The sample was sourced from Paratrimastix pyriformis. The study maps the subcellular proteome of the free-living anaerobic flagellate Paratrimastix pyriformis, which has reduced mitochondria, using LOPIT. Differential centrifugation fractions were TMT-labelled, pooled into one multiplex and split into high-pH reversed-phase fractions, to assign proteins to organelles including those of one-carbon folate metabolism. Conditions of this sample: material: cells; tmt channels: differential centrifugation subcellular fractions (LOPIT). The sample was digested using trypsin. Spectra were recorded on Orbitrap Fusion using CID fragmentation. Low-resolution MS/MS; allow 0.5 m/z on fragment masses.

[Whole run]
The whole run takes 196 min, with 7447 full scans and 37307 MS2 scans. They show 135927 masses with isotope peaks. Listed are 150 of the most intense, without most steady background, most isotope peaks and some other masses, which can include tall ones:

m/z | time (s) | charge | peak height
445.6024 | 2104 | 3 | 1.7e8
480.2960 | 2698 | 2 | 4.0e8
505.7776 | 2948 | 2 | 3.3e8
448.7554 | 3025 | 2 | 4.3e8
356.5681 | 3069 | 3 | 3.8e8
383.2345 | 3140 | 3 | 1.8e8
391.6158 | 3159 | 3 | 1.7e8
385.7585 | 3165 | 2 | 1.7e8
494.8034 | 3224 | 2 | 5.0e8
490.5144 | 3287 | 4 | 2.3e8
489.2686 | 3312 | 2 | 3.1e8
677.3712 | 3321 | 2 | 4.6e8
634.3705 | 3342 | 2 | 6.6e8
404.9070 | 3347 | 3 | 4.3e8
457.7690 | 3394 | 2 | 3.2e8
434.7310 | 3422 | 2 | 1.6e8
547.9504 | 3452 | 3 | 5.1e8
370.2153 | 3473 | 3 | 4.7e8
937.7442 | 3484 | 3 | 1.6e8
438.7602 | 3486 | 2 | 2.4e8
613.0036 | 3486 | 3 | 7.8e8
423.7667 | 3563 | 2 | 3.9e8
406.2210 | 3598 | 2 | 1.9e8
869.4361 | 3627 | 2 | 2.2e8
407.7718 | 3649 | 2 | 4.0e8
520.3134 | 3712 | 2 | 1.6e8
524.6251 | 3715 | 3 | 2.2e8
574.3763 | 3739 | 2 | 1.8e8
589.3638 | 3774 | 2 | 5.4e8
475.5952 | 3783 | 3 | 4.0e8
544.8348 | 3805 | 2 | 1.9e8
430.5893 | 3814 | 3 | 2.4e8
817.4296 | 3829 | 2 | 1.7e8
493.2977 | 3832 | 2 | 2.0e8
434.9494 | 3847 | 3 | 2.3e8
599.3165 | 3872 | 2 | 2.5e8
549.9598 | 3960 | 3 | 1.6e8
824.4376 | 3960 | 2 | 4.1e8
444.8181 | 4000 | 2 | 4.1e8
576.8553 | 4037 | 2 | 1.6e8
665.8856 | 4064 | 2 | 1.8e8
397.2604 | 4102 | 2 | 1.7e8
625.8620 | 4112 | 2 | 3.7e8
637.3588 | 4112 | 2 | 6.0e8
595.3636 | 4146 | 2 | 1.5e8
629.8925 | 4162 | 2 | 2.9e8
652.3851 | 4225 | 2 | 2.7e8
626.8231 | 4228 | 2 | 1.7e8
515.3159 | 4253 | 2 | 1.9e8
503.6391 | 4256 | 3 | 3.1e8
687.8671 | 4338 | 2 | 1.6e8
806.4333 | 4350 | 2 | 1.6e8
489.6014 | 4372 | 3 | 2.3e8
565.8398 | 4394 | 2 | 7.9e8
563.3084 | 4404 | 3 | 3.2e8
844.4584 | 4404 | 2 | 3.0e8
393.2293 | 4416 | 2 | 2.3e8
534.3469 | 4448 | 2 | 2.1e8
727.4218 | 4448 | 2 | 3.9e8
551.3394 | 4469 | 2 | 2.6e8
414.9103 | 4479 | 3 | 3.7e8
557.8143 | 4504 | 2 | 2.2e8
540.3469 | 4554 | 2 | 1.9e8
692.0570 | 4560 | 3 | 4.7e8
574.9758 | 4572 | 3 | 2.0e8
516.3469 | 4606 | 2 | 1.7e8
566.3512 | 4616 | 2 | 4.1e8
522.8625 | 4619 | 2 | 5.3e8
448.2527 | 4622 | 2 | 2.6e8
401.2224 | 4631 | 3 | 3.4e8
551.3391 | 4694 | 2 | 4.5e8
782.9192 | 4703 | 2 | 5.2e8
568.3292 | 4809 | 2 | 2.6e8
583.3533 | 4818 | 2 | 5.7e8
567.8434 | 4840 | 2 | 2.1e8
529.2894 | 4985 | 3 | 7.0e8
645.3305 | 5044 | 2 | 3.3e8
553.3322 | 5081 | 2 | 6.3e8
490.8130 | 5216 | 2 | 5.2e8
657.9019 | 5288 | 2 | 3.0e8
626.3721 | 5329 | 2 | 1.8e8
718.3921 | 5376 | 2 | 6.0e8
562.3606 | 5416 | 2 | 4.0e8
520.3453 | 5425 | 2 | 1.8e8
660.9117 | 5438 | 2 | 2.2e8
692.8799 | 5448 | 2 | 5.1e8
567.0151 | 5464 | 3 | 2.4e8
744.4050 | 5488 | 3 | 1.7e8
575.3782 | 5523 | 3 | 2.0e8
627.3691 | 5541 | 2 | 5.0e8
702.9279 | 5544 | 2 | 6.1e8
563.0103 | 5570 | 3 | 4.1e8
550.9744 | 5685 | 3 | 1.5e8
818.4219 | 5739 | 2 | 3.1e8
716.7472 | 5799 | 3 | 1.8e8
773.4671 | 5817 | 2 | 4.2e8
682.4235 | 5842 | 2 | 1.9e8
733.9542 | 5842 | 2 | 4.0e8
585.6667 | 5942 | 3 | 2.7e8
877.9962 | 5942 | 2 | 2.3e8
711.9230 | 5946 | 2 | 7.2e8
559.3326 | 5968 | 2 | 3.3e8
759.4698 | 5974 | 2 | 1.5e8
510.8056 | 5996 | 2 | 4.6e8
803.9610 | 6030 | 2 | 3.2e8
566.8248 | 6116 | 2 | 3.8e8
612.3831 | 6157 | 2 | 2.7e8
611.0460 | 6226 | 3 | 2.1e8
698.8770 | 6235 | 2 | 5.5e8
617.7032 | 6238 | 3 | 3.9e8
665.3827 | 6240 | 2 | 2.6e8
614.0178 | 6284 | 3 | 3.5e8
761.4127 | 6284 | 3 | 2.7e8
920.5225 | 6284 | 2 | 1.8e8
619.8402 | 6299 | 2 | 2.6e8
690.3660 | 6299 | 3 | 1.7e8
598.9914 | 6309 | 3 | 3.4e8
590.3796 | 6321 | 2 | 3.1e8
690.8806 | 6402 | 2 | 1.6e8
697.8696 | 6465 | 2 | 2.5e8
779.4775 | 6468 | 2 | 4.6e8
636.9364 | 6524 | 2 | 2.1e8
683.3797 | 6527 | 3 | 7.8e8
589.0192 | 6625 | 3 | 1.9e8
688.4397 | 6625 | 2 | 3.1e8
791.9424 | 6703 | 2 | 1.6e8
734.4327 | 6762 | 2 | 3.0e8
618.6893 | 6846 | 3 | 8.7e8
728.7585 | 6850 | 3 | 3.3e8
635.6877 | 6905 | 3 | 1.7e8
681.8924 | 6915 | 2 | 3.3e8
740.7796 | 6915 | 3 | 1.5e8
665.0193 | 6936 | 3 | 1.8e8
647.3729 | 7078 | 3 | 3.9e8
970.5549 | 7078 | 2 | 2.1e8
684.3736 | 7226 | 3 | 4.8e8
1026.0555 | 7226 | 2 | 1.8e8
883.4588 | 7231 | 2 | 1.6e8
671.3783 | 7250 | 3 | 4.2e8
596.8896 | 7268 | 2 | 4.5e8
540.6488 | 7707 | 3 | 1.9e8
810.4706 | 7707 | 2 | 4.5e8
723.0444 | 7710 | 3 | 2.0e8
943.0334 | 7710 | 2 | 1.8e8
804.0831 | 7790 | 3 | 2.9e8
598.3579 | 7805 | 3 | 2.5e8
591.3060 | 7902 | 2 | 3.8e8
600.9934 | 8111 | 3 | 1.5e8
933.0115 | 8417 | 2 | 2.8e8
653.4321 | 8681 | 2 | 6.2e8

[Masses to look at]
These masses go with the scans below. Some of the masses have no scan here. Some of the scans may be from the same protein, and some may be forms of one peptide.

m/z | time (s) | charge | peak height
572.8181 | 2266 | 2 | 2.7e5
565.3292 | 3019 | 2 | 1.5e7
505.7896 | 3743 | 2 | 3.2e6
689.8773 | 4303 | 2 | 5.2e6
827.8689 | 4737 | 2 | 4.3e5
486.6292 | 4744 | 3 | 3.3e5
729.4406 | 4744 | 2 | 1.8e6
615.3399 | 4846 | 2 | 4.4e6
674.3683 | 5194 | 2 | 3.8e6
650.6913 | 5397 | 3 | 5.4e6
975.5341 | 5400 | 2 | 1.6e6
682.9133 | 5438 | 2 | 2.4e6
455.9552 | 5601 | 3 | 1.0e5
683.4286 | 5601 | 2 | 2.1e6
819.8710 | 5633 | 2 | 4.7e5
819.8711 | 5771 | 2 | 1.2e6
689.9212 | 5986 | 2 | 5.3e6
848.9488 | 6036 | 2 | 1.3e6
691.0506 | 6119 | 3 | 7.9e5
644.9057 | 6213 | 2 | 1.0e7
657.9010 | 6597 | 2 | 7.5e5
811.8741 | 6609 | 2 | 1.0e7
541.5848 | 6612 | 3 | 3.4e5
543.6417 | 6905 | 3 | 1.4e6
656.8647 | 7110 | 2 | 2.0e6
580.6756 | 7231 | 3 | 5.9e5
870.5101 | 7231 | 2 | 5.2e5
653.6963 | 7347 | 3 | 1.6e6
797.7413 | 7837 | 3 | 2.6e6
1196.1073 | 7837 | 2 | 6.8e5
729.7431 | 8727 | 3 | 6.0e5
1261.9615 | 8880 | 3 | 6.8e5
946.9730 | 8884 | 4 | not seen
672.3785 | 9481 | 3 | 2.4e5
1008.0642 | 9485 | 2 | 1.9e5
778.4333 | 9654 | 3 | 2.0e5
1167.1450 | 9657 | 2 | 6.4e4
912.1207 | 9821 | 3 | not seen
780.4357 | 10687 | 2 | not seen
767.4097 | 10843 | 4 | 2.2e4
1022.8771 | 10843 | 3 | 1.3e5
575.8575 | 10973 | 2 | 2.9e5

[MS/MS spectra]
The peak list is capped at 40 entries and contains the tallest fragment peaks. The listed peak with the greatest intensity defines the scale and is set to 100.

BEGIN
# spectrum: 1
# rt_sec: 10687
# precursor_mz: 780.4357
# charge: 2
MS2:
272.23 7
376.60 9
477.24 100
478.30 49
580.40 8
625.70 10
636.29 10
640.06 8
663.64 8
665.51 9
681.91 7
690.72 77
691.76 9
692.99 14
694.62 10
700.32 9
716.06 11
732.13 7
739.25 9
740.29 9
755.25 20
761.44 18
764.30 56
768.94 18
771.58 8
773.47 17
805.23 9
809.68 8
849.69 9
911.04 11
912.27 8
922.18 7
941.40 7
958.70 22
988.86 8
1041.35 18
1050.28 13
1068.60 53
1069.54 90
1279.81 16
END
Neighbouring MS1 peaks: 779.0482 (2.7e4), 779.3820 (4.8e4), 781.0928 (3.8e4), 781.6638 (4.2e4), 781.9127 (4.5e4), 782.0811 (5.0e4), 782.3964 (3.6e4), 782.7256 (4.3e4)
Assigned peaks: -
Call: unknown

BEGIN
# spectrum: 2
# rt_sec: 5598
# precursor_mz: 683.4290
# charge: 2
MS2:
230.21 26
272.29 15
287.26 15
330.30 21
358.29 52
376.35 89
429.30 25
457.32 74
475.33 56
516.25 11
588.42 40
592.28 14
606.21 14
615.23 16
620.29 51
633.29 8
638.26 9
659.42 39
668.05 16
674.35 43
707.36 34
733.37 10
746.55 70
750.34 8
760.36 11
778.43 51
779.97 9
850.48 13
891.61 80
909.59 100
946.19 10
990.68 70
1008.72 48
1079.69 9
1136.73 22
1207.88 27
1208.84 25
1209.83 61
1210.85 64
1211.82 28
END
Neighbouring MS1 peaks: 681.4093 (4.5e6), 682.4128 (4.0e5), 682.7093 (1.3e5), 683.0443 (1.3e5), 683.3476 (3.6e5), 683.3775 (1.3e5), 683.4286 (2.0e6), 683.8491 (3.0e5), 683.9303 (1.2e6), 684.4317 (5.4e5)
Assigned peaks: 376.35 -> y1 +K[+229.1629], 475.33 -> y2 +V, 588.42 -> y3 +L, 659.42 -> y4 +A, 746.55 -> y5 +S, 909.59 -> y6 +Y, 1008.72 -> y7 +V, 1079.69 -> y8 +A, 287.26 -> b1 +[+229.1629]-G, 358.29 -> b2 +A, 457.32 -> b3 +V, 620.29 -> b4 +Y, 707.36 -> b5 +S, 778.43 -> b6 +A, 891.61 -> b7 +L, 990.68 -> b8 +V, 760.36 -> b6-H2O, 330.30 -> a2, 429.30 -> a3, 674.35 -> p-H2O++
Call: [+229.1629]-GAVYSALVK[+229.1629], probability 99%

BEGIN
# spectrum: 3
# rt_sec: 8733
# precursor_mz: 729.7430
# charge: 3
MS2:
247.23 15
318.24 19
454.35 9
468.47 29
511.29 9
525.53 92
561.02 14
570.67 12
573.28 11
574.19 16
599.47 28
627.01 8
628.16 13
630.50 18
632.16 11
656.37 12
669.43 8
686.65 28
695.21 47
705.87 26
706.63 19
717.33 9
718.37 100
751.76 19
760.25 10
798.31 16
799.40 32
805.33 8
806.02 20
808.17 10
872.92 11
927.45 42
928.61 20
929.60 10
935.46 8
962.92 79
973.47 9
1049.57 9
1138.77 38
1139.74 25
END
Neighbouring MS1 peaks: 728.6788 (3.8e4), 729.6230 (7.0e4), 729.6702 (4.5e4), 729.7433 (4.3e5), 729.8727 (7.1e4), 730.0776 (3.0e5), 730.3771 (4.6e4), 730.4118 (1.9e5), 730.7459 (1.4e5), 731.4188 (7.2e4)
Assigned peaks: 573.28 -> y5, 799.40 -> y7 +II, 1138.77 -> y10 +PLE, 627.01 -> y11++ +N, 760.25 -> y13++ +EH, 669.43 -> b4, 798.31 -> b5 +E, 935.46 -> b6 +H, 468.47 -> b6++, 1049.57 -> b7 +N, 525.53 -> b7++, 574.19 -> b8++ +P, 630.50 -> b9++ +L, 695.21 -> b10++ +E, 751.76 -> b11++ +I, 808.17 -> b12++ +I, 872.92 -> b13++ +E, 561.02 -> y10-H2O++, 1139.74 -> y10 M+1
Call: [+229.1629]-PGWVEHNPLEIIEVIGR, probability 99%

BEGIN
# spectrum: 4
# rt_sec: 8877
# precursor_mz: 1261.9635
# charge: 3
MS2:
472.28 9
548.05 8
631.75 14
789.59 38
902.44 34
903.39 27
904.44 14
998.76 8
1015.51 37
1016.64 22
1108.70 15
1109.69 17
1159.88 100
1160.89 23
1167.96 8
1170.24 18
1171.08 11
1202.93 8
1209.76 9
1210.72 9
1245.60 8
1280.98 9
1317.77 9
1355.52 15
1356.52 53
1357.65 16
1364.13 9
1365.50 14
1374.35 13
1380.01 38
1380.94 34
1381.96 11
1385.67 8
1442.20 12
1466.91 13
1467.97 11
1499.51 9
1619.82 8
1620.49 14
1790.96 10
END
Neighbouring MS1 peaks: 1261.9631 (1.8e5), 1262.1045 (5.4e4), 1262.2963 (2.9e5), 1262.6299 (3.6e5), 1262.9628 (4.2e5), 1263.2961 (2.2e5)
Assigned peaks: 789.59 -> y7, 902.44 -> y8 +L, 1015.51 -> y9 +I, 1159.88 -> y20++, 1202.93 -> y21++ +S, 472.28 -> b2 +[+229.1629]-EL, 1108.70 -> b9, 1209.76 -> b10 +T, 1280.98 -> b11 +A, 1380.01 -> b12 +V, 1466.91 -> b13 +S, 1170.24 -> b20++, 1442.20 -> b25++, 1016.64 -> y9 M+1, 1380.94 -> b12 M+1, 1467.97 -> b13 M+1
Call: [+229.1629]-ELPAGINAITAVSC[+57.0215]YSGYNQEDSVILNQSAVDR, probability 90%

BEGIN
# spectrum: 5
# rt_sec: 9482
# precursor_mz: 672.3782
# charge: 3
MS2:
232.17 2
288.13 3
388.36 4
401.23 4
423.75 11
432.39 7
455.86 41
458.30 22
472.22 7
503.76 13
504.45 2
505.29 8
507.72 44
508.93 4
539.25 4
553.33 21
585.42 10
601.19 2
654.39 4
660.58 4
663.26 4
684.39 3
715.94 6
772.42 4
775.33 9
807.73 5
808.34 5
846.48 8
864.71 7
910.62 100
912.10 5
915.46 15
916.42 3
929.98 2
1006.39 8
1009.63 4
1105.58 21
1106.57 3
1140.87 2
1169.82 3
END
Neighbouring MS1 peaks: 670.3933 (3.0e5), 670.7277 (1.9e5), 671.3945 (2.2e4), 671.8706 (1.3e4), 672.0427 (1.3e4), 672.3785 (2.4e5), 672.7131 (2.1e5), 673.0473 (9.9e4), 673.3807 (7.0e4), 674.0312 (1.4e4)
Assigned peaks: 288.13 -> y2 +LR, 401.23 -> y3 +I, 472.22 -> y4 +A, 585.42 -> y5 +L, 684.39 -> y6 +V, 910.62 -> y8 +PE, 455.86 -> y8++, 1009.63 -> y9 +V, 505.29 -> y9++, 1169.82 -> y10 +C[+57.0215], 458.30 -> b2 +[+229.1629]-DL, 775.33 -> b5 +PYG, 846.48 -> b6 +A, 423.75 -> b6++, 1006.39 -> b7 +C[+57.0215], 503.76 -> b7++, 1105.58 -> b8 +V, 553.33 -> b8++, 715.94 -> b11++ +PEV, 772.42 -> b12++ +L, 864.71 -> b14++ +AI, 912.10 -> b15-H2O++, 1106.57 -> b8 M+1
Call: [+229.1629]-DLPYGAC[+57.0215]VPEVLAILR, probability 99%

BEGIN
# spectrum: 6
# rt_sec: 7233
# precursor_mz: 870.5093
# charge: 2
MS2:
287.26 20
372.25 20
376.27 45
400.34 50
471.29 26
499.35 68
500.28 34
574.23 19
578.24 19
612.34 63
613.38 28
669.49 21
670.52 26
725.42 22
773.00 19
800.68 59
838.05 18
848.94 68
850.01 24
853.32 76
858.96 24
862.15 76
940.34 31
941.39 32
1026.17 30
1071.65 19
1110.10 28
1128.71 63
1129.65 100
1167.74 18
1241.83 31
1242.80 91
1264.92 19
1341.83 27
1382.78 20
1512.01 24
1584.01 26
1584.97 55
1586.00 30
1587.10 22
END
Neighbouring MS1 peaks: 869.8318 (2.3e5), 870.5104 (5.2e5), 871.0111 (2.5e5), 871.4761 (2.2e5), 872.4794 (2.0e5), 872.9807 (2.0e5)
Assigned peaks: 376.27 -> y1 +K[+229.1629], 578.24 -> y3 +TT, 725.42 -> y4 +F, 853.32 -> y5 +Q, 940.34 -> y6 +S, 1071.65 -> y7 +M, 1128.71 -> y8 +G, 1241.83 -> y9 +I, 287.26 -> b1 +[+229.1629]-G, 400.34 -> b2 +L, 499.35 -> b3 +V, 612.34 -> b4 +I, 669.49 -> b5 +G, 800.68 -> b6 +M, 372.25 -> a2, 471.29 -> a3, 613.38 -> b4 M+1
Call: [+229.1629]-GLVIGMSQFTTK[+229.1629], probability 99%

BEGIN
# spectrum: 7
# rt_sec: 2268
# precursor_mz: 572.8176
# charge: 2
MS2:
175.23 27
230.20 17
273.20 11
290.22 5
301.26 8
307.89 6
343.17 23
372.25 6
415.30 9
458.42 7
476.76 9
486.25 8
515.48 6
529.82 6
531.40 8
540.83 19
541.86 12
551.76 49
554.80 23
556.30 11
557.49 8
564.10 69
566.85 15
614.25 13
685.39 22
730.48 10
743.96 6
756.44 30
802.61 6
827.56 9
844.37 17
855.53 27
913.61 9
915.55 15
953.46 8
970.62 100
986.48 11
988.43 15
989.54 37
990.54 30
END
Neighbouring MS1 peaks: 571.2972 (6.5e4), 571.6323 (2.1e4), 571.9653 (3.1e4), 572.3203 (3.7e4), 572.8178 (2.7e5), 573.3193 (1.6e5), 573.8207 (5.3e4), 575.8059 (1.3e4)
Assigned peaks: 175.23 -> y1 +R, 290.22 -> y2 +D, 531.40 -> y5 +AAV, 730.48 -> y7 +AQ, 844.37 -> y8 +N, 301.26 -> b1 +[+229.1629]-A, 415.30 -> b2 +N, 486.25 -> b3 +A, 614.25 -> b4 +Q, 685.39 -> b5 +A, 756.44 -> b6 +A, 855.53 -> b7 +V, 970.62 -> b8 +D, 372.25 -> y3-NH3, 953.46 -> b8-NH3, 458.42 -> a3, 273.20 -> a1 or y2-NH3, 827.56 -> a7 or y8-NH3, 564.10 -> p-H2O++
Call: [+229.1629]-ANAQAAVDR, probability 99%

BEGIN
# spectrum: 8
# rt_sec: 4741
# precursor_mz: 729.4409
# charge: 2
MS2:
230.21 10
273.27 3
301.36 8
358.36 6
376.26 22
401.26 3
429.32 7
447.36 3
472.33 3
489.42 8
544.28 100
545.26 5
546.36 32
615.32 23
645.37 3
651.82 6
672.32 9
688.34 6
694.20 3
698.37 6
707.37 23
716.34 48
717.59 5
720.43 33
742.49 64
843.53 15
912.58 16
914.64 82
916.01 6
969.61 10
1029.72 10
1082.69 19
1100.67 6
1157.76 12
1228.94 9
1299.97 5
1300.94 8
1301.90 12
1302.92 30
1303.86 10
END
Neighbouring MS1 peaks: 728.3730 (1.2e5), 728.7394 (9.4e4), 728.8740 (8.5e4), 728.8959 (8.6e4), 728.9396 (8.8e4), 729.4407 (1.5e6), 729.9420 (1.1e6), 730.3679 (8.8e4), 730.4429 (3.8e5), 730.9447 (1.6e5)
Assigned peaks: 376.26 -> y1 +K[+229.1629], 489.42 -> y2 +L, 546.36 -> y3 +G, 645.37 -> y4 +V, 742.49 -> y5 +P, 843.53 -> y6 +T, 914.64 -> y7 +A, 1029.72 -> y8 +D, 1100.67 -> y9 +A, 1157.76 -> y10 +G, 301.36 -> b1 +[+229.1629]-A, 429.32 -> b3 +GA, 544.28 -> b4 +D, 615.32 -> b5 +A, 716.34 -> b6 +T, 912.58 -> b8 +PV, 969.61 -> b9 +G, 1082.69 -> b10 +L, 472.33 -> y2-NH3, 698.37 -> b6-H2O, 273.27 -> a1, 401.26 -> a3, 688.34 -> a6, 720.43 -> p-H2O++, 545.26 -> b4 M+1
Call: [+229.1629]-AGADATPVGLK[+229.1629], probability 99%

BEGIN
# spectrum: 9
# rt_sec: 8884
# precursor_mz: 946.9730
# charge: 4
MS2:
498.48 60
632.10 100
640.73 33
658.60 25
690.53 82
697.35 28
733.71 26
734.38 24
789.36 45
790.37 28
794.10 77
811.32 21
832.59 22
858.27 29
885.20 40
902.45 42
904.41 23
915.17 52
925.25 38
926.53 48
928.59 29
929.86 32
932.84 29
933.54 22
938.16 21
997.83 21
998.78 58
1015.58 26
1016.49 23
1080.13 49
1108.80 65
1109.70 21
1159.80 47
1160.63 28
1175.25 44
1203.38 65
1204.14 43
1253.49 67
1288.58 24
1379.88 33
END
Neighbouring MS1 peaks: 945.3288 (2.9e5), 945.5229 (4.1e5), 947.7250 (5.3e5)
Assigned peaks: 789.36 -> y7, 902.45 -> y8 +L, 1015.58 -> y9 +I, 1159.80 -> y20++, 1203.38 -> y21++ +S, 1288.58 -> y23++ +AV, 697.35 -> b5, 1108.80 -> b9, 1379.88 -> b12 +TAV, 997.83 -> y18++ or y9-H2O, 790.37 -> y7 M+1, 1109.70 -> b9 M+1
Call: [+229.1629]-ELPAGINAITAVSC[+57.0215]YSGYNQEDSVILNQSAVDR via the M+1 peak, probability 55% / [+229.1629]-ELPAGINAITAVSC[+57.0215]YSGYN[+0.9840]QEDSVILNQSAVDR, probability 15% / [+229.1629]-ELPAGINAITAVSC[+57.0215]YSGYNQ[+0.9840]EDSVILNQSAVDR, probability 10% / other, probability 20%

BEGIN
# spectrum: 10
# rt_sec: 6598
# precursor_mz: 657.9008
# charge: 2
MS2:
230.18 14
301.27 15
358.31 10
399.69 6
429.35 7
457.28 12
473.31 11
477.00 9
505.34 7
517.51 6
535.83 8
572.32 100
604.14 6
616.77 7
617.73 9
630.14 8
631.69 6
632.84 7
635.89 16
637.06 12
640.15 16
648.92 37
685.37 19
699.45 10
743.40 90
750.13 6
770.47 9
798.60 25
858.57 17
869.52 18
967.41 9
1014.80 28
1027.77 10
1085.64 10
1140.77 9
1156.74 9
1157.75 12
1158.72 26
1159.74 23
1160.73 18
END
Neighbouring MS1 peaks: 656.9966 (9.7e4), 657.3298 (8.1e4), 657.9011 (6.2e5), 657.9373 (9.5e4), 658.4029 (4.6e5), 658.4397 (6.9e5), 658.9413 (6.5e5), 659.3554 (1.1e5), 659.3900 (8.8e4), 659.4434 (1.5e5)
Assigned peaks: 517.51 -> y5, 743.40 -> y7 +LL, 858.57 -> y8 +D, 1014.80 -> y10 +GV, 301.27 -> b1 +[+229.1629]-A, 358.31 -> b2 +G, 457.28 -> b3 +V, 572.32 -> b4 +D, 685.37 -> b5 +L, 798.60 -> b6 +L, 869.52 -> b7 +A, 1027.77 -> b9 +TG, 1140.77 -> b10 +L, 648.92 -> p-H2O++
Call: [+229.1629]-AGVDLLATGLR, probability 99%

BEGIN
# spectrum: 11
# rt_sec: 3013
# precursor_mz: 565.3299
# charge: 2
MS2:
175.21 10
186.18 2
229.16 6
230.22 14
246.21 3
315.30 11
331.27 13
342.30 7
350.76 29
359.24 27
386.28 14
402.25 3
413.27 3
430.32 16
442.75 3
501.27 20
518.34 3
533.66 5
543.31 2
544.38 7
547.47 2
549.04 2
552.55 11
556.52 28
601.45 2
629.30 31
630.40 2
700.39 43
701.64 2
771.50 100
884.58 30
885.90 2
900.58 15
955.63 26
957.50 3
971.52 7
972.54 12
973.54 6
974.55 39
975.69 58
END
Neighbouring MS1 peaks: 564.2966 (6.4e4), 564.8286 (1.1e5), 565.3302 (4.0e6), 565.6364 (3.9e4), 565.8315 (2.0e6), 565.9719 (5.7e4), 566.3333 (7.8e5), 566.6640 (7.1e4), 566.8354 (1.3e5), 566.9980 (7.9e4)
Assigned peaks: 175.21 -> y1 +R, 246.21 -> y2 +A, 629.30 -> y6, 315.30 -> y6++, 700.39 -> y7 +A, 350.76 -> y7++, 771.50 -> y8 +A, 386.28 -> y8++, 884.58 -> b7, 955.63 -> b8 +A, 229.16 -> y2-NH3, 331.27 -> a1, 402.25 -> a2, 601.45 -> a4, 359.24 -> b1 or y3, 430.32 -> b2 or y4, 501.27 -> b3 or y5, 556.52 -> p-H2O++, 630.40 -> y6 M+1
Call: [+229.1629]-EAAQAALAR, probability 99%

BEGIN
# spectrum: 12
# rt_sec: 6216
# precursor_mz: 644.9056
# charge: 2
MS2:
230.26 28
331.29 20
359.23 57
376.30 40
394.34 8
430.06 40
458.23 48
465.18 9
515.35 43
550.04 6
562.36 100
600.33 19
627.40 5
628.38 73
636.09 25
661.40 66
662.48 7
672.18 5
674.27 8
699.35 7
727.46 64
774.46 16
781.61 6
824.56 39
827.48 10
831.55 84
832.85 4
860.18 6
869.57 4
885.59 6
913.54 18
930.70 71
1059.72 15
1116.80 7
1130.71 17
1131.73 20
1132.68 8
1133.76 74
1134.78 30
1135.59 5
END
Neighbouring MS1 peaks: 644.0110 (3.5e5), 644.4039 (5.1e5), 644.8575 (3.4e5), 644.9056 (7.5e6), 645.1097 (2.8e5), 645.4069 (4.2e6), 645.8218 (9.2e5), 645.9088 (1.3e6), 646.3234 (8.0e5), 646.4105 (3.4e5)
Assigned peaks: 376.30 -> y1 +K[+229.1629], 562.36 -> y2 +W, 661.40 -> y3 +V, 774.46 -> y4 +I, 831.55 -> y5 +G, 930.70 -> y6 +V, 359.23 -> b1 +[+229.1629]-E, 458.23 -> b2 +V, 515.35 -> b3 +G, 628.38 -> b4 +I, 727.46 -> b5 +V, 913.54 -> b6 +W, 331.29 -> a1, 600.33 -> a4, 885.59 -> a6, 636.09 -> p-H2O++, 662.48 -> y3 M+1
Call: [+229.1629]-EVGIVWK[+229.1629], probability 99%

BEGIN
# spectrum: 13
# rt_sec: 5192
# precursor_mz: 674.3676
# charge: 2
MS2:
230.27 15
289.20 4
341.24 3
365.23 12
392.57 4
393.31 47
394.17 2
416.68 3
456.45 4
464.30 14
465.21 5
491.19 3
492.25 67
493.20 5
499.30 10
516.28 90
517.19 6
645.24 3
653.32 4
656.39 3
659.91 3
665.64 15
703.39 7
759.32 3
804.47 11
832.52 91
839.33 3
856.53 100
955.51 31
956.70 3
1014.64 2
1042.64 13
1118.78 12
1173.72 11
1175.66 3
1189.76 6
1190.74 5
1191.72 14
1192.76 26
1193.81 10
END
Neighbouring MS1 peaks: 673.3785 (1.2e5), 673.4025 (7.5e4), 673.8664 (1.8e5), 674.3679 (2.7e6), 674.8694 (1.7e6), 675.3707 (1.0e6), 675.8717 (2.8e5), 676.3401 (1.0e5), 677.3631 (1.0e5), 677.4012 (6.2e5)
Assigned peaks: 516.28 -> y4, 759.32 -> y6 +NE, 856.53 -> y7 +P, 955.51 -> y8 +V, 393.31 -> b1 +[+229.1629]-Y, 492.25 -> b2 +V, 703.39 -> b4 +PN, 832.52 -> b5 +E, 1042.64 -> b7 +PL, 1173.72 -> b8 +M, 289.20 -> y2-NH3, 499.30 -> y4-NH3, 365.23 -> a1, 464.30 -> a2, 804.47 -> a5, 1014.64 -> a7, 665.64 -> p-H2O++, 394.17 -> b1 M+1, 493.20 -> b2 M+1, 517.19 -> y4 M+1, 956.70 -> y8 M+1
Call: [+229.1629]-YVPNEPLMR, probability 99%

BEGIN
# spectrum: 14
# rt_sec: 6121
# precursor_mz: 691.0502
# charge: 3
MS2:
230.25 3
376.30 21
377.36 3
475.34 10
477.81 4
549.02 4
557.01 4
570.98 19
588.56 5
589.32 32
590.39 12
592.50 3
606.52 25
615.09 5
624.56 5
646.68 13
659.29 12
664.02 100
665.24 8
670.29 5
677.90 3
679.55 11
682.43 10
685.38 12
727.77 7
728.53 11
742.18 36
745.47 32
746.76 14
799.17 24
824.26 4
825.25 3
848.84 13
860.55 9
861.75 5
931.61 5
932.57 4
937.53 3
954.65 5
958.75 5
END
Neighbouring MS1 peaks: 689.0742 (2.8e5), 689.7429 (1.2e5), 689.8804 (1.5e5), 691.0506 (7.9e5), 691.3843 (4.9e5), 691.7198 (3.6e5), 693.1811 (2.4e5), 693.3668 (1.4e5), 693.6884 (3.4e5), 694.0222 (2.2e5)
Assigned peaks: 376.30 -> y1 +K[+229.1629], 475.34 -> y2 +V, 589.32 -> y3 +N, 745.47 -> y5 +GV, 860.55 -> y6 +D, 931.61 -> y7 +A, 954.65 -> b5, 477.81 -> b5++, 570.98 -> b6++ +W, 606.52 -> b7++ +A, 664.02 -> b8++ +D, 742.18 -> b10++ +GV, 799.17 -> b11++ +N, 848.84 -> b12++ +V, 728.53 -> y5-NH3, 937.53 -> b5-NH3, 685.38 -> p-H2O+++, 377.36 -> y1 M+1, 590.39 -> y3 M+1, 861.75 -> y6 M+1
Call: [+229.1629]-RYEYLWADGVNVK[+229.1629], probability 99%

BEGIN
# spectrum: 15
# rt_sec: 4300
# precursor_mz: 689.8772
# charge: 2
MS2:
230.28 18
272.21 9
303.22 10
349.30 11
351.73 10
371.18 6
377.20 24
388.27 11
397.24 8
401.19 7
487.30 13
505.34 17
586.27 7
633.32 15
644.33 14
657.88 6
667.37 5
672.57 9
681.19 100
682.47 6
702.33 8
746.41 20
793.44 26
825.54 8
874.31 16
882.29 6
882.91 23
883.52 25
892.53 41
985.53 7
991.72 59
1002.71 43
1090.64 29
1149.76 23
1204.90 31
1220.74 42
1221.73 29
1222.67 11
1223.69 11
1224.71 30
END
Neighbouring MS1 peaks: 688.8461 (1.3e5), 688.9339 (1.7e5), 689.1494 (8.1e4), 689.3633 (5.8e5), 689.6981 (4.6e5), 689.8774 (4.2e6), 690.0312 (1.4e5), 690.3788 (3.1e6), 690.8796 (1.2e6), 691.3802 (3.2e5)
Assigned peaks: 388.27 -> y3 +VNR, 586.27 -> y5 +VV, 746.41 -> y6 +C[+57.0215], 1002.71 -> y8 +QQ, 377.20 -> b1 +[+229.1629]-F, 505.34 -> b2 +Q, 633.32 -> b3 +Q, 793.44 -> b4 +C[+57.0215], 892.53 -> b5 +V, 991.72 -> b6 +V, 1090.64 -> b7 +V, 272.21 -> y2-NH3, 371.18 -> y3-NH3, 985.53 -> y8-NH3, 349.30 -> a1, 487.30 -> y4 or b2-H2O, 681.19 -> p-H2O++
Call: [+229.1629]-FQQC[+57.0215]VVVNR, probability 99%

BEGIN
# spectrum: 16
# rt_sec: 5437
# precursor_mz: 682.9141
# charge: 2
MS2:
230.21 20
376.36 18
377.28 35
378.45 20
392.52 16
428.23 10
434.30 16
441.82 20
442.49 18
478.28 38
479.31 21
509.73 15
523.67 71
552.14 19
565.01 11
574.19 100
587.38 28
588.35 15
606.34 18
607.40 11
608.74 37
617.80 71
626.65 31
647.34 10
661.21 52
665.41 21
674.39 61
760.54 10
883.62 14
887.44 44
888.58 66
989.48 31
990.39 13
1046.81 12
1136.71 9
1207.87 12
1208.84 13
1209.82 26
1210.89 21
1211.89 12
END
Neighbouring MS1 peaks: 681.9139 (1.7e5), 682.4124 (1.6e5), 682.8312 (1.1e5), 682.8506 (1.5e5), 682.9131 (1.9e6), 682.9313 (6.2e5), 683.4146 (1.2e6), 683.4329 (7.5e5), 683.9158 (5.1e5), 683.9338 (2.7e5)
Assigned peaks: 376.36 -> y1 +K[+229.1629], 606.34 -> y3 +TE, 887.44 -> y6 +PAI, 377.28 -> b1 +[+229.1629]-F, 478.28 -> b2 +T, 989.48 -> b7, 990.39 -> b7 M+1
Call: [+229.1629]-FTPAITEK[+229.1629], probability 35% / other, probability 65%

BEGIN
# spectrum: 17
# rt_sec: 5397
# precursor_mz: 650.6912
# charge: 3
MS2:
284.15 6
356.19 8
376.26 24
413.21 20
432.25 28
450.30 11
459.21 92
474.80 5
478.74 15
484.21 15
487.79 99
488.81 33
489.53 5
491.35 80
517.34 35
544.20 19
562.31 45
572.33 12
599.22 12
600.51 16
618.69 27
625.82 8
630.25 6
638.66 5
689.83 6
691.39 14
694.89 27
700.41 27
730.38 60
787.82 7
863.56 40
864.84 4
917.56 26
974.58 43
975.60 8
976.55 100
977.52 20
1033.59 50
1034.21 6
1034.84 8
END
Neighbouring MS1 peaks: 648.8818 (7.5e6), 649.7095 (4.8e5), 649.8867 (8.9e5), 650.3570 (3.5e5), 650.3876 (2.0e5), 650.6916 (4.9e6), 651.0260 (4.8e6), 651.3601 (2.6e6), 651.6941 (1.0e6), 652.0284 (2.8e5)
Assigned peaks: 376.26 -> y1 +K[+229.1629], 491.35 -> y2 +D, 562.31 -> y3 +A, 691.39 -> y4 +E, 917.56 -> y6 +PE, 974.58 -> y7 +G, 487.79 -> y7++, 544.20 -> y8++ +I, 625.82 -> y9++ +Y, 689.83 -> y10++ +Q, 572.33 -> b3 +[+229.1629]-QTI, 700.41 -> b4 +Q, 863.56 -> b5 +Y, 432.25 -> b5++, 976.55 -> b6 +I, 1033.59 -> b7 +G, 517.34 -> b7++, 630.25 -> b9++ +PE, 694.89 -> b10++ +E, 730.38 -> b11++ +A, 450.30 -> y6-H2O++, 478.74 -> y7-H2O++, 459.21 -> y6++ or b2, 975.60 -> y7 M+1, 977.52 -> b6 M+1
Call: [+229.1629]-QTIQYIGPEEADK[+229.1629], probability 99%

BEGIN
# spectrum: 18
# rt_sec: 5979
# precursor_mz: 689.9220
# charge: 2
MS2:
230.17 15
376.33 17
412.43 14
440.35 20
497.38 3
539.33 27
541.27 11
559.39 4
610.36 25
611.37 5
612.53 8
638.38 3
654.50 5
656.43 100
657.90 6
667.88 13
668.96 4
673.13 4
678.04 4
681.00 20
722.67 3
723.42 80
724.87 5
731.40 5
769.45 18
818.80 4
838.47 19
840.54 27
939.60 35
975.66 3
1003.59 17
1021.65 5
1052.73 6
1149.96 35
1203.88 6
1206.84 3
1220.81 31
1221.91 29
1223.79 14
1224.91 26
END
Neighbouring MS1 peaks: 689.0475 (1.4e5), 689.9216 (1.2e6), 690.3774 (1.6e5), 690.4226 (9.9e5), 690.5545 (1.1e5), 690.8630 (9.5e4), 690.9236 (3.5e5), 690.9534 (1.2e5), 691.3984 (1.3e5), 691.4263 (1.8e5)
Assigned peaks: 376.33 -> y1 +K[+229.1629], 539.33 -> y2 +Y, 610.36 -> y3 +A, 723.42 -> y4 +L, 838.47 -> y5 +D, 939.60 -> y6 +T, 1052.73 -> y7 +I, 440.35 -> b2 +[+229.1629]-PI, 541.27 -> b3 +T, 656.43 -> b4 +D, 769.45 -> b5 +L, 840.54 -> b6 +A, 1003.59 -> b7 +Y, 638.38 -> b4-H2O, 412.43 -> a2, 975.66 -> a7, 681.00 -> p-H2O++, 611.37 -> y3 M+1
Call: [+229.1629]-PITDLAYK[+229.1629], probability 99%

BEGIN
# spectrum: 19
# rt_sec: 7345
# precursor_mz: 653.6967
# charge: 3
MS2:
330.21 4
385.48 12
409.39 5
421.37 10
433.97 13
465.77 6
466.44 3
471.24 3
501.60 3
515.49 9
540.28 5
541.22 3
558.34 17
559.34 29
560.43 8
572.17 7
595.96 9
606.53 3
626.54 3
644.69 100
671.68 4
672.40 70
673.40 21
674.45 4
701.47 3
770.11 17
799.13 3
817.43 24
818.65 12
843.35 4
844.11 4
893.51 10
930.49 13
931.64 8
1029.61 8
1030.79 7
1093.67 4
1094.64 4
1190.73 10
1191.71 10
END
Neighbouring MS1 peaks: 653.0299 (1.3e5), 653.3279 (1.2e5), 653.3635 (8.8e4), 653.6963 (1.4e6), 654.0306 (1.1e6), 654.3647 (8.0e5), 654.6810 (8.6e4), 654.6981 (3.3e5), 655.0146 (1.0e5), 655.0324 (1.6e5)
Assigned peaks: 421.37 -> y3 +FVR, 558.34 -> y4 +H, 817.43 -> y6 +C[+57.0215]V, 409.39 -> y6++, 930.49 -> y7 +L, 465.77 -> y7++, 1093.67 -> y8 +Y, 1190.73 -> y9 +P, 595.96 -> y9++, 644.69 -> y10++ +P, 559.34 -> b3 +[+229.1629]-ISE, 672.40 -> b4 +L, 385.48 -> b5++ +P, 433.97 -> b6++ +P, 1029.61 -> b7 +Y, 515.49 -> b7++, 770.11 -> b11++, 843.35 -> b12++ +F, 540.28 -> y4-H2O, 560.43 -> b3 M+1, 673.40 -> b4 M+1, 931.64 -> y7 M+1
Call: [+229.1629]-ISELPPYLC[+57.0215]VHFVR, probability 99%

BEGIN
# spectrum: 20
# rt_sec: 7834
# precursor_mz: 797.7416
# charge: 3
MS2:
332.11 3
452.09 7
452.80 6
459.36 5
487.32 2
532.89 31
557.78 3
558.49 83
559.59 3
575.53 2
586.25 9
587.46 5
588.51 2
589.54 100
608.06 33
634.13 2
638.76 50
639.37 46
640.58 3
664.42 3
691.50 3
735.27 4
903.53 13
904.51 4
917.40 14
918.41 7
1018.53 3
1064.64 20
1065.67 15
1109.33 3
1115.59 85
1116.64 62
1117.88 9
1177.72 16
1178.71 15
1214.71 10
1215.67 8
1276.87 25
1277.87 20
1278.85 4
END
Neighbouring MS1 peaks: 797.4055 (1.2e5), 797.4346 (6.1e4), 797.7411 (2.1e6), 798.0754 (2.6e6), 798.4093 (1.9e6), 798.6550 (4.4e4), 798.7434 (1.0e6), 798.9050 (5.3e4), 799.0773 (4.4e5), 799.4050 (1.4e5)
Assigned peaks: 903.53 -> y8, 1018.53 -> y9 +D, 1115.59 -> y10 +P, 558.49 -> y10++, 1214.71 -> y11 +V, 608.06 -> y11++, 664.42 -> y12++ +I, 487.32 -> b3 +[+229.1629]-SGL, 917.40 -> b7, 1064.64 -> b8 +F, 532.89 -> b8++, 1177.72 -> b9 +I, 589.54 -> b9++, 1276.87 -> b10 +V, 638.76 -> b10++, 1109.33 -> b19++, 459.36 -> a3, 904.51 -> y8 M+1, 918.41 -> b7 M+1, 1065.67 -> b8 M+1, 1116.64 -> y10 M+1, 1178.71 -> b9 M+1, 1215.67 -> y11 M+1, 1277.87 -> b10 M+1
Call: [+229.1629]-SGLVSEDFIVPDPATC[+57.0215]EGIR, probability 99%

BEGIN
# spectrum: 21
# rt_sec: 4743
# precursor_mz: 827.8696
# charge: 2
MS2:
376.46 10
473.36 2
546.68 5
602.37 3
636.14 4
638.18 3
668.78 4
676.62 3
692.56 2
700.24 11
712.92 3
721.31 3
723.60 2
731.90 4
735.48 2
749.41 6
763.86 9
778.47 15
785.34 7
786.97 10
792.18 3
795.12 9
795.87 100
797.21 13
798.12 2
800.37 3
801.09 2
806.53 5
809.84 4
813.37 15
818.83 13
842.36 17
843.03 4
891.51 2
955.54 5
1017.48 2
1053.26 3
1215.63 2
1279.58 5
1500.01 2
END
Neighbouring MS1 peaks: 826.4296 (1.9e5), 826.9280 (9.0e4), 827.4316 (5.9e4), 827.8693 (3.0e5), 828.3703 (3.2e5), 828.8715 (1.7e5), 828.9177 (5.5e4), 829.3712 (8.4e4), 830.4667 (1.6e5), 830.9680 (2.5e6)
Assigned peaks: 376.46 -> y1 +K[+229.1629], 638.18 -> y3 +M[+15.9949]D, 842.36 -> y5 +GF, 955.54 -> y6 +L, 668.78 -> y9++ +DEH, 700.24 -> b5, 813.37 -> b6 +L, 1017.48 -> b8 +GF, 1279.58 -> b10 +M[+15.9949]D, 473.36 -> y2-H2O, 602.37 -> y8-H2O++, 795.12 -> b6-H2O, 818.83 -> p-H2O++
Call: [+42.0106]-M[+15.9949]EDEHLGFM[+15.9949]DK[+229.1629], probability 99%

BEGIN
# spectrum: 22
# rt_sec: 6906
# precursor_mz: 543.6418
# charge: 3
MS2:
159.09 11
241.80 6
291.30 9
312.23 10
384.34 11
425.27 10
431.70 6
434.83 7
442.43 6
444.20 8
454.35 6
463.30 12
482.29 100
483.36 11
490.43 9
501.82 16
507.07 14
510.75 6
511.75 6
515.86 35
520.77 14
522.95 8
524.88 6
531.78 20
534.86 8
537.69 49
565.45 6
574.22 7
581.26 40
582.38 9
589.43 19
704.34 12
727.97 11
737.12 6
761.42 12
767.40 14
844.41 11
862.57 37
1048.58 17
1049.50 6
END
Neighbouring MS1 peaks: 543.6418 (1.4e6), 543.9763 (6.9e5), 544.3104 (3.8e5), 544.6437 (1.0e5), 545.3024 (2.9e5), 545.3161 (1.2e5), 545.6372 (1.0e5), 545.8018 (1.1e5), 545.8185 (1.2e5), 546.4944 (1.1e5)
Assigned peaks: 312.23 -> y2 +HR, 425.27 -> y3 +I, 482.29 -> y4 +G, 241.80 -> y4++, 581.26 -> y5 +V, 291.30 -> y5++, 767.40 -> y6 +W, 384.34 -> y6++, 434.83 -> y7++ +T, 463.30 -> y8++ +G, 520.77 -> y9++ +N[+0.9840], 490.43 -> b2 +[+229.1629]-IF, 589.43 -> b3 +V, 704.34 -> b4 +N[+0.9840], 761.42 -> b5 +G, 862.57 -> b6 +T, 431.70 -> b6++, 1048.58 -> b7 +W, 524.88 -> b7++, 574.22 -> b8++ +V, 727.97 -> b11++ +GIH, 454.35 -> y8-H2O++, 844.41 -> b6-H2O, 515.86 -> b7-H2O++, 565.45 -> b8-H2O++, 537.69 -> p-H2O+++, 159.09 -> W immonium, 483.36 -> y4 M+1, 582.38 -> y5 M+1, 1049.50 -> b7 M+1
Call: [+229.1629]-IFVN[+0.9840]GTWVGIHR, probability 99%

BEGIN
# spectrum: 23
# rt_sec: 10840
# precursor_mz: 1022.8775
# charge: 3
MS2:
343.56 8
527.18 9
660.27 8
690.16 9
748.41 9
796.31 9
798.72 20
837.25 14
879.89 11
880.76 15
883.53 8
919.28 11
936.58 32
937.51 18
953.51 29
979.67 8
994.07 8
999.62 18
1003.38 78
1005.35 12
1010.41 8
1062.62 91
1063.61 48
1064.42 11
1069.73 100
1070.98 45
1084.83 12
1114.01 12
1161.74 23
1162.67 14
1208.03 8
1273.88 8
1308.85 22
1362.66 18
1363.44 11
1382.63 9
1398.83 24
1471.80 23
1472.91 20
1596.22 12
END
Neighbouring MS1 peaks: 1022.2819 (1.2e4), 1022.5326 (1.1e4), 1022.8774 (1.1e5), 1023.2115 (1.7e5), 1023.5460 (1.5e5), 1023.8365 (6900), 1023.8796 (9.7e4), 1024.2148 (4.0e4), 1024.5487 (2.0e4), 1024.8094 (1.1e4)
Assigned peaks: 1062.62 -> y10, 1161.74 -> y11 +V, 1308.85 -> y12 +F, 1471.80 -> y13 +Y, 999.62 -> y19++, 883.53 -> b7, 1069.73 -> b9 +SV, 798.72 -> b15++, 879.89 -> b16++ +Y, 953.51 -> b17++ +F, 1003.38 -> b18++ +V, 1362.66 -> b25++, 994.07 -> b18-H2O++, 1063.61 -> y10 M+1, 1162.67 -> y11 M+1, 1472.91 -> y13 M+1
Call: [+229.1629]-DIGPLASSVPDTGGVYFVPAFSGLFAPR, probability 90%

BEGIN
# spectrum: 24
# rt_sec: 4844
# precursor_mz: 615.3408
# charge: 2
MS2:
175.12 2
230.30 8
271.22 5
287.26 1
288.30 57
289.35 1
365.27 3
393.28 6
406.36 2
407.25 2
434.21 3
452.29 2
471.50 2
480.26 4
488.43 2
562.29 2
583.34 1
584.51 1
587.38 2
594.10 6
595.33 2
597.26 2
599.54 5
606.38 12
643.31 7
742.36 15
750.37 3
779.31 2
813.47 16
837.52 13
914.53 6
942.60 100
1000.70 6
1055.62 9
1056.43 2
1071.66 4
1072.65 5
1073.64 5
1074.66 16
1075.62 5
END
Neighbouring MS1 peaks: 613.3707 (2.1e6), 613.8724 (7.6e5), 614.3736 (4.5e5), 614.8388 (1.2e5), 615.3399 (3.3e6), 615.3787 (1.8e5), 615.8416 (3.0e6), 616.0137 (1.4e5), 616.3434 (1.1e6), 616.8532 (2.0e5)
Assigned peaks: 175.12 -> y1 +R, 288.30 -> y2 +I, 587.38 -> y5 +VAE, 750.37 -> y6 +Y, 837.52 -> y7 +S, 393.28 -> b1 +[+229.1629]-Y, 480.26 -> b2 +S, 643.31 -> b3 +Y, 742.36 -> b4 +V, 813.47 -> b5 +A, 942.60 -> b6 +E, 1055.62 -> b7 +I, 271.22 -> y2-NH3, 365.27 -> a1, 452.29 -> a2, 914.53 -> a6, 606.38 -> p-H2O++, 1056.43 -> b7 M+1
Call: [+229.1629]-YSYVAEIR, probability 99%

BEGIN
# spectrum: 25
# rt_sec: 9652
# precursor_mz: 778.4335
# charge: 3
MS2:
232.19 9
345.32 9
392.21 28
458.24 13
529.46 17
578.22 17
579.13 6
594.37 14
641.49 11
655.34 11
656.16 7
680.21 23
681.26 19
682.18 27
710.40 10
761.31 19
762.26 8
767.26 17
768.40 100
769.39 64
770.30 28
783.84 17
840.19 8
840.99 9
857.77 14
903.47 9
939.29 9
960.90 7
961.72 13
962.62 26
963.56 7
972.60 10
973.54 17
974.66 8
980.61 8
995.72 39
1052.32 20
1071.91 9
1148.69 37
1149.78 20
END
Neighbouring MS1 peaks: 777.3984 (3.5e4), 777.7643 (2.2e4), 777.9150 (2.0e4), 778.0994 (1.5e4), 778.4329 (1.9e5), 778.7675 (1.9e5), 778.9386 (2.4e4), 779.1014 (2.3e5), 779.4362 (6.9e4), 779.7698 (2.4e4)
Assigned peaks: 232.19 -> y2 +GR, 345.32 -> y3 +L, 458.24 -> y4 +L, 529.46 -> y5 +A, 857.77 -> y8 +NTL, 972.60 -> y9 +D, 783.84 -> y14++, 840.19 -> y15++ +L, 995.72 -> y18++ +DPV, 655.34 -> b4, 768.40 -> b5 +L, 962.62 -> b7 +PP, 1148.69 -> b8 +W, 903.47 -> b14++, 769.39 -> b5 M+1, 963.56 -> b7 M+1, 1149.78 -> b8 M+1
Call: [+229.1629]-NDPVLPPWNVDNTLALLGR, probability 99%

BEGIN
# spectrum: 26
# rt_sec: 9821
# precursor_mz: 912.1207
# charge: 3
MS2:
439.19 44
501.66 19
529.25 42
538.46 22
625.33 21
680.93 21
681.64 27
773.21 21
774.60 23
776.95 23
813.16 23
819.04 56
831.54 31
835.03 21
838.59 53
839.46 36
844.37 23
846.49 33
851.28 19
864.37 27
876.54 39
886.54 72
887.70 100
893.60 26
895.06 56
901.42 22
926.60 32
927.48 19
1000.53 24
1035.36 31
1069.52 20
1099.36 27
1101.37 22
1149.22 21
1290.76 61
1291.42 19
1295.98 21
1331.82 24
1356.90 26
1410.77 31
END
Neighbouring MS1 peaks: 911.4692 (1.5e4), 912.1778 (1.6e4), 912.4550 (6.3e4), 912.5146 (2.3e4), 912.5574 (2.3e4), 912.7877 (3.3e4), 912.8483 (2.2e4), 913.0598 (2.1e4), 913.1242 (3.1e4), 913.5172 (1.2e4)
Assigned peaks: 439.19 -> y3 +TYR, 538.46 -> y4 +V, 1331.82 -> y12, 819.04 -> y15++ +FSA, 876.54 -> y16++ +D, 773.21 -> b5, 886.54 -> b6 +I, 1035.36 -> b17++, 1099.36 -> b19++ +GA
Call: [+229.1629]-MDLLAIPDFSAGAM[+15.9949]ENFGAVTYR, probability 90%

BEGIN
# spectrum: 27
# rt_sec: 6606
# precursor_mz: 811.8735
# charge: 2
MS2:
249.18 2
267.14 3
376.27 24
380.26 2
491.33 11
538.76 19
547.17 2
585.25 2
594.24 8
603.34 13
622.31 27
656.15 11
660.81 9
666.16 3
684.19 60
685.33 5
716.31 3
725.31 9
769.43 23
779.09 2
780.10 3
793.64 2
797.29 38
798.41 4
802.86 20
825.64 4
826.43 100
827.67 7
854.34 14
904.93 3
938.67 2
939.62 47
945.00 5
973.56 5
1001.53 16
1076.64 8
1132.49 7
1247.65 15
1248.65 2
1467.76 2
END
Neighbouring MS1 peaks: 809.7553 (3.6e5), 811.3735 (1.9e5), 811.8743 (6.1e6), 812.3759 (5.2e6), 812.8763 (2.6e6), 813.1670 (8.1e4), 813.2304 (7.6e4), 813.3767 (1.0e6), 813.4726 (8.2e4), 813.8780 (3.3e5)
Assigned peaks: 376.27 -> y1 +K[+229.1629], 491.33 -> y2 +D, 622.31 -> y3 +M, 769.43 -> y4 +F, 826.43 -> y5 +G, 939.62 -> y6 +L, 1076.64 -> y7 +H, 538.76 -> y7++, 603.34 -> y8++ +E, 660.81 -> y9++ +D, 725.31 -> y10++ +E, 547.17 -> b4, 684.19 -> b5 +H, 797.29 -> b6 +L, 854.34 -> b7 +G, 1001.53 -> b8 +F, 1132.49 -> b9 +M, 1247.65 -> b10 +D, 594.24 -> y8-H2O++, 716.31 -> y10-H2O++, 666.16 -> b5-H2O, 973.56 -> a8, 802.86 -> p-H2O++, 685.33 -> b5 M+1, 798.41 -> b6 M+1, 1248.65 -> b10 M+1
Call: [+42.0106]-MEDEHLGFMDK[+229.1629], probability 99%

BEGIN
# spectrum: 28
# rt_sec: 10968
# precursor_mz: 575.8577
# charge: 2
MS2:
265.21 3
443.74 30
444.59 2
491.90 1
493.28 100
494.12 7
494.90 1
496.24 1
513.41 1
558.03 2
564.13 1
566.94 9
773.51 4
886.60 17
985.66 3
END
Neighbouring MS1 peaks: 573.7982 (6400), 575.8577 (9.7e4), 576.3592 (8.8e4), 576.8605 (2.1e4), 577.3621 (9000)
Assigned peaks: 265.21 -> y2 +VF, 513.41 -> b3 +[+229.1629]-LLG, 773.51 -> b5 +PY, 886.60 -> b6 +L, 985.66 -> b7 +V, 566.94 -> p-H2O++
Call: [+229.1629]-LLGPYLVF, probability 99%

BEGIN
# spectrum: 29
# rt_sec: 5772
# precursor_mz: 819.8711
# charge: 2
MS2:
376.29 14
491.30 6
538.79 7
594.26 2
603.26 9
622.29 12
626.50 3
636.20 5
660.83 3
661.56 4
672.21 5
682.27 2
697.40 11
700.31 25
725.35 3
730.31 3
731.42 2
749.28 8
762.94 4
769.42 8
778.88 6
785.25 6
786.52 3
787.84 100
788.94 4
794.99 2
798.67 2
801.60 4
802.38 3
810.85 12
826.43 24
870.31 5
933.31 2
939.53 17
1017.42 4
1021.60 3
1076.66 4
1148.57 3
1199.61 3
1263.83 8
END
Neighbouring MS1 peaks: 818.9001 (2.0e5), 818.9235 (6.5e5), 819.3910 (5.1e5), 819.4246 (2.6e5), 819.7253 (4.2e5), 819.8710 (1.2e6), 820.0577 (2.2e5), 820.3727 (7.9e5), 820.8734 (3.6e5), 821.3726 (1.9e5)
Compared with scan 21, the neutral mass is about 16.00 Da lighter. Recurring here: that scan's b5, b8 and y1. Shifted by that mass, divided by the ion's charge: scan 21's y3 to 622.29, y5 to 826.43, y6 to 939.53, y9++ to 660.83.
Assigned peaks: 376.29 -> y1 +K[+229.1629], 491.30 -> y2 +D, 622.29 -> y3 +M, 769.42 -> y4 +F, 826.43 -> y5 +G, 939.53 -> y6 +L, 1076.66 -> y7 +H, 538.79 -> y7++, 603.26 -> y8++ +E, 660.83 -> y9++ +D, 725.35 -> y10++ +E, 700.31 -> b5, 870.31 -> b7 +LG, 1017.42 -> b8 +F, 1148.57 -> b9 +M, 682.27 -> b5-H2O, 672.21 -> a5, 810.85 -> p-H2O++
Call: [+42.0106]-M[+15.9949]EDEHLGFMDK[+229.1629], probability 99%

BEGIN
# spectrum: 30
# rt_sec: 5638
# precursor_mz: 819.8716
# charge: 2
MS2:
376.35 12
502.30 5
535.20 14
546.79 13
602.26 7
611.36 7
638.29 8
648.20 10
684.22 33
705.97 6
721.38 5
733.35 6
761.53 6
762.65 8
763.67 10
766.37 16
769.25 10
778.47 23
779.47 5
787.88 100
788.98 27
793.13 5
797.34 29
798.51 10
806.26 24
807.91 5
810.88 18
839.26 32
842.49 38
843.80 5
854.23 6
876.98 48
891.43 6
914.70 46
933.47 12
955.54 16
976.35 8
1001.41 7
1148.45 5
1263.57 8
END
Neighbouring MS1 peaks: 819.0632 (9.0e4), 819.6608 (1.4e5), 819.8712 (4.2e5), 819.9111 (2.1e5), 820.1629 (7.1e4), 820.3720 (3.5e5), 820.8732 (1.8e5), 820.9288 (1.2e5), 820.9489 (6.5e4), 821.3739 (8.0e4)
Against scan 21, this peptide measures about 16.00 Da lighter. The peaks in common include scan 21's y1, y3, y5 and y6. Moved by the same mass: that scan's b5 to 684.22, b6 to 797.34, b8 to 1001.41, b10 to 1263.57.
Assigned peaks: 376.35 -> y1 +K[+229.1629], 638.29 -> y3 +M[+15.9949]D, 842.49 -> y5 +GF, 955.54 -> y6 +L, 546.79 -> y7++ +H, 611.36 -> y8++ +E, 733.35 -> y10++ +ED, 684.22 -> b5, 797.34 -> b6 +L, 854.23 -> b7 +G, 1001.41 -> b8 +F, 1148.45 -> b9 +M[+15.9949], 1263.57 -> b10 +D, 810.88 -> p-H2O++, 798.51 -> b6 M+1
Call: [+42.0106]-MEDEHLGFM[+15.9949]DK[+229.1629], probability 99%

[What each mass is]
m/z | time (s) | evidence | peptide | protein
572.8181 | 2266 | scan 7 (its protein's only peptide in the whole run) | [+229.1629]-ANAQAAVDR | Protein kinase domain-containing protein (A0ABQ8U5R6) (rests on one peptide)
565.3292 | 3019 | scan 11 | [+229.1629]-EAAQAALAR | RNA cytidine acetyltransferase (A0ABQ8UW18)
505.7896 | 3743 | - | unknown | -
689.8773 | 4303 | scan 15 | [+229.1629]-FQQC[+57.0215]VVVNR | Lysophospholipid acyltransferase LPEAT1 (A0ABQ8UUJ0)
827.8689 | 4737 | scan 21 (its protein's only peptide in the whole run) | [+42.0106]-M[+15.9949]EDEHLGFM[+15.9949]DK[+229.1629] | BAR domain (A0ABQ8UKC2) (rests on one peptide)
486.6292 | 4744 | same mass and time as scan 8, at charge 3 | [+229.1629]-AGADATPVGLK[+229.1629] | ubiquitinyl hydrolase 1 (A0ABQ8UU85)
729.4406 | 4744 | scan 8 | [+229.1629]-AGADATPVGLK[+229.1629] | ubiquitinyl hydrolase 1 (A0ABQ8UU85)
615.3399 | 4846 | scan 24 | [+229.1629]-YSYVAEIR | DNA-directed RNA polymerase subunit beta (A0ABQ8UHD9)
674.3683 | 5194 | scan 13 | [+229.1629]-YVPNEPLMR | ubiquitinyl hydrolase 1 (A0ABQ8UU85)
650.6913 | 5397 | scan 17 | [+229.1629]-QTIQYIGPEEADK[+229.1629] | RNA cytidine acetyltransferase (A0ABQ8UW18)
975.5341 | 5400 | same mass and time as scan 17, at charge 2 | [+229.1629]-QTIQYIGPEEADK[+229.1629] | RNA cytidine acetyltransferase (A0ABQ8UW18)
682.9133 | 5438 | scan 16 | [+229.1629]-FTPAITEK[+229.1629] (only a guess) | glycerol kinase (A0ABQ8UWV7), if the peptide is right
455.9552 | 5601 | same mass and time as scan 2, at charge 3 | [+229.1629]-GAVYSALVK[+229.1629] | Aminopeptidase (A0ABQ8UIX4)
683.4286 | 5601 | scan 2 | [+229.1629]-GAVYSALVK[+229.1629] | Aminopeptidase (A0ABQ8UIX4)
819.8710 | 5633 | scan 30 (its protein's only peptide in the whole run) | [+42.0106]-MEDEHLGFM[+15.9949]DK[+229.1629] | BAR domain (A0ABQ8UKC2) (rests on one peptide)
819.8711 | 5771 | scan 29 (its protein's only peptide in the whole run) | [+42.0106]-M[+15.9949]EDEHLGFMDK[+229.1629] | BAR domain (A0ABQ8UKC2) (rests on one peptide)
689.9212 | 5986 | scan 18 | [+229.1629]-PITDLAYK[+229.1629] | Lysophospholipid acyltransferase LPEAT1 (A0ABQ8UUJ0)
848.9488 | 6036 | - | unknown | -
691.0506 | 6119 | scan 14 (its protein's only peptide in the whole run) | [+229.1629]-RYEYLWADGVNVK[+229.1629] | RING-type domain-containing protein (A0ABQ8UXV0) (rests on one peptide)
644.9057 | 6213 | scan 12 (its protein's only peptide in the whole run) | [+229.1629]-EVGIVWK[+229.1629] | Histone deacetylase complex subunit SAP18 (A0ABQ8UQ20) (rests on one peptide)
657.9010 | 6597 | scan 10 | [+229.1629]-AGVDLLATGLR | RNA polymerase II-associated protein 1 (A0ABQ8UR95)
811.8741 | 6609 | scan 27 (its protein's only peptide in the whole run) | [+42.0106]-MEDEHLGFMDK[+229.1629] | BAR domain (A0ABQ8UKC2) (rests on one peptide)
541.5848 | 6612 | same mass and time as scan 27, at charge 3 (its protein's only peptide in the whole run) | [+42.0106]-MEDEHLGFMDK[+229.1629] | BAR domain (A0ABQ8UKC2) (rests on one peptide)
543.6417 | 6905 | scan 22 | [+229.1629]-IFVN[+0.9840]GTWVGIHR | DNA-directed RNA polymerase subunit beta (A0ABQ8UHD9)
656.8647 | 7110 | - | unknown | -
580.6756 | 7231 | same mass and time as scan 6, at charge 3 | [+229.1629]-GLVIGMSQFTTK[+229.1629] | glycerol kinase (A0ABQ8UWV7)
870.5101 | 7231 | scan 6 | [+229.1629]-GLVIGMSQFTTK[+229.1629] | glycerol kinase (A0ABQ8UWV7)
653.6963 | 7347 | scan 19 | [+229.1629]-ISELPPYLC[+57.0215]VHFVR | ubiquitinyl hydrolase 1 (A0ABQ8UU85)
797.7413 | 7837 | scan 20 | [+229.1629]-SGLVSEDFIVPDPATC[+57.0215]EGIR | DNA-directed RNA polymerase subunit beta (A0ABQ8UHD9)
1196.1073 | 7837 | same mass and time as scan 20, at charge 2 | [+229.1629]-SGLVSEDFIVPDPATC[+57.0215]EGIR | DNA-directed RNA polymerase subunit beta (A0ABQ8UHD9)
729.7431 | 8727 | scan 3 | [+229.1629]-PGWVEHNPLEIIEVIGR | glycerol kinase (A0ABQ8UWV7)
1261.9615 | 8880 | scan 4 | [+229.1629]-ELPAGINAITAVSC[+57.0215]YSGYNQEDSVILNQSAVDR | DNA-directed RNA polymerase subunit beta (A0ABQ8UHD9)
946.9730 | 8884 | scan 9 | [+229.1629]-ELPAGINAITAVSC[+57.0215]YSGYNQEDSVILNQSAVDR via the M+1 peak (uncertain) | DNA-directed RNA polymerase subunit beta (A0ABQ8UHD9), if the peptide is right
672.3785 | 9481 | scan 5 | [+229.1629]-DLPYGAC[+57.0215]VPEVLAILR | RNA polymerase II-associated protein 1 (A0ABQ8UR95)
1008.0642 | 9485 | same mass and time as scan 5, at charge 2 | [+229.1629]-DLPYGAC[+57.0215]VPEVLAILR | RNA polymerase II-associated protein 1 (A0ABQ8UR95)
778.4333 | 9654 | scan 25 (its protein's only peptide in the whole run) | [+229.1629]-NDPVLPPWNVDNTLALLGR | Serine esterase (A0ABQ8U343) (rests on one peptide)
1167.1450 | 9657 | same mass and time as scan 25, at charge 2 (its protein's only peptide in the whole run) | [+229.1629]-NDPVLPPWNVDNTLALLGR | Serine esterase (A0ABQ8U343) (rests on one peptide)
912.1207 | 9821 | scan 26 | [+229.1629]-MDLLAIPDFSAGAM[+15.9949]ENFGAVTYR | Aminopeptidase (A0ABQ8UIX4)
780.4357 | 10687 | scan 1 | unknown | -
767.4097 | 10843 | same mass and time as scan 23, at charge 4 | [+229.1629]-DIGPLASSVPDTGGVYFVPAFSGLFAPR | glycerol kinase (A0ABQ8UWV7)
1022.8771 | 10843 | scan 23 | [+229.1629]-DIGPLASSVPDTGGVYFVPAFSGLFAPR | glycerol kinase (A0ABQ8UWV7)
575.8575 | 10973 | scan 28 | [+229.1629]-LLGPYLVF | RNA cytidine acetyltransferase (A0ABQ8UW18)

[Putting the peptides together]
- Scans 2 and 26: 2 peptides of Aminopeptidase (PAPYR_6119, A0ABQ8UIX4). These scans cover residues 284-306 and 826-834 of its 973 residues.
- Scans 3, 6 and 23: 3 peptides of glycerol kinase (PAPYR_1216, A0ABQ8UWV7). These scans cover residues 40-56, 332-359 and 366-377 of its 527 residues. Scan 16 may belong here too.
- Scans 4, 20, 22 and 24: 4 peptides of DNA-directed RNA polymerase subunit beta (PAPYR_7509, A0ABQ8UHD9). These scans cover residues 218-225, 567-578, 779-811 and 828-847 of its 1202 residues. Scan 9 may belong here too.
- Scans 5 and 10: 2 peptides of RNA polymerase II-associated protein 1 (PAPYR_1749, A0ABQ8UR95). These scans cover residues 494-509 and 974-984 of its 1419 residues.
- Scans 8, 13 and 19: 3 peptides of ubiquitinyl hydrolase 1 (PAPYR_3697, A0ABQ8UU85). These scans cover residues 122-132, 160-168 and 339-352 of its 553 residues.
- Scans 11, 17 and 28: 3 peptides of RNA cytidine acetyltransferase (PAPYR_794, A0ABQ8UW18). These scans cover residues 357-369, 392-399 and 591-599 of its 647 residues.
- Scans 15 and 18: 2 peptides of Lysophospholipid acyltransferase LPEAT1 (PAPYR_812, A0ABQ8UUJ0). These scans cover residues 185-193 and 314-321 of its 426 residues.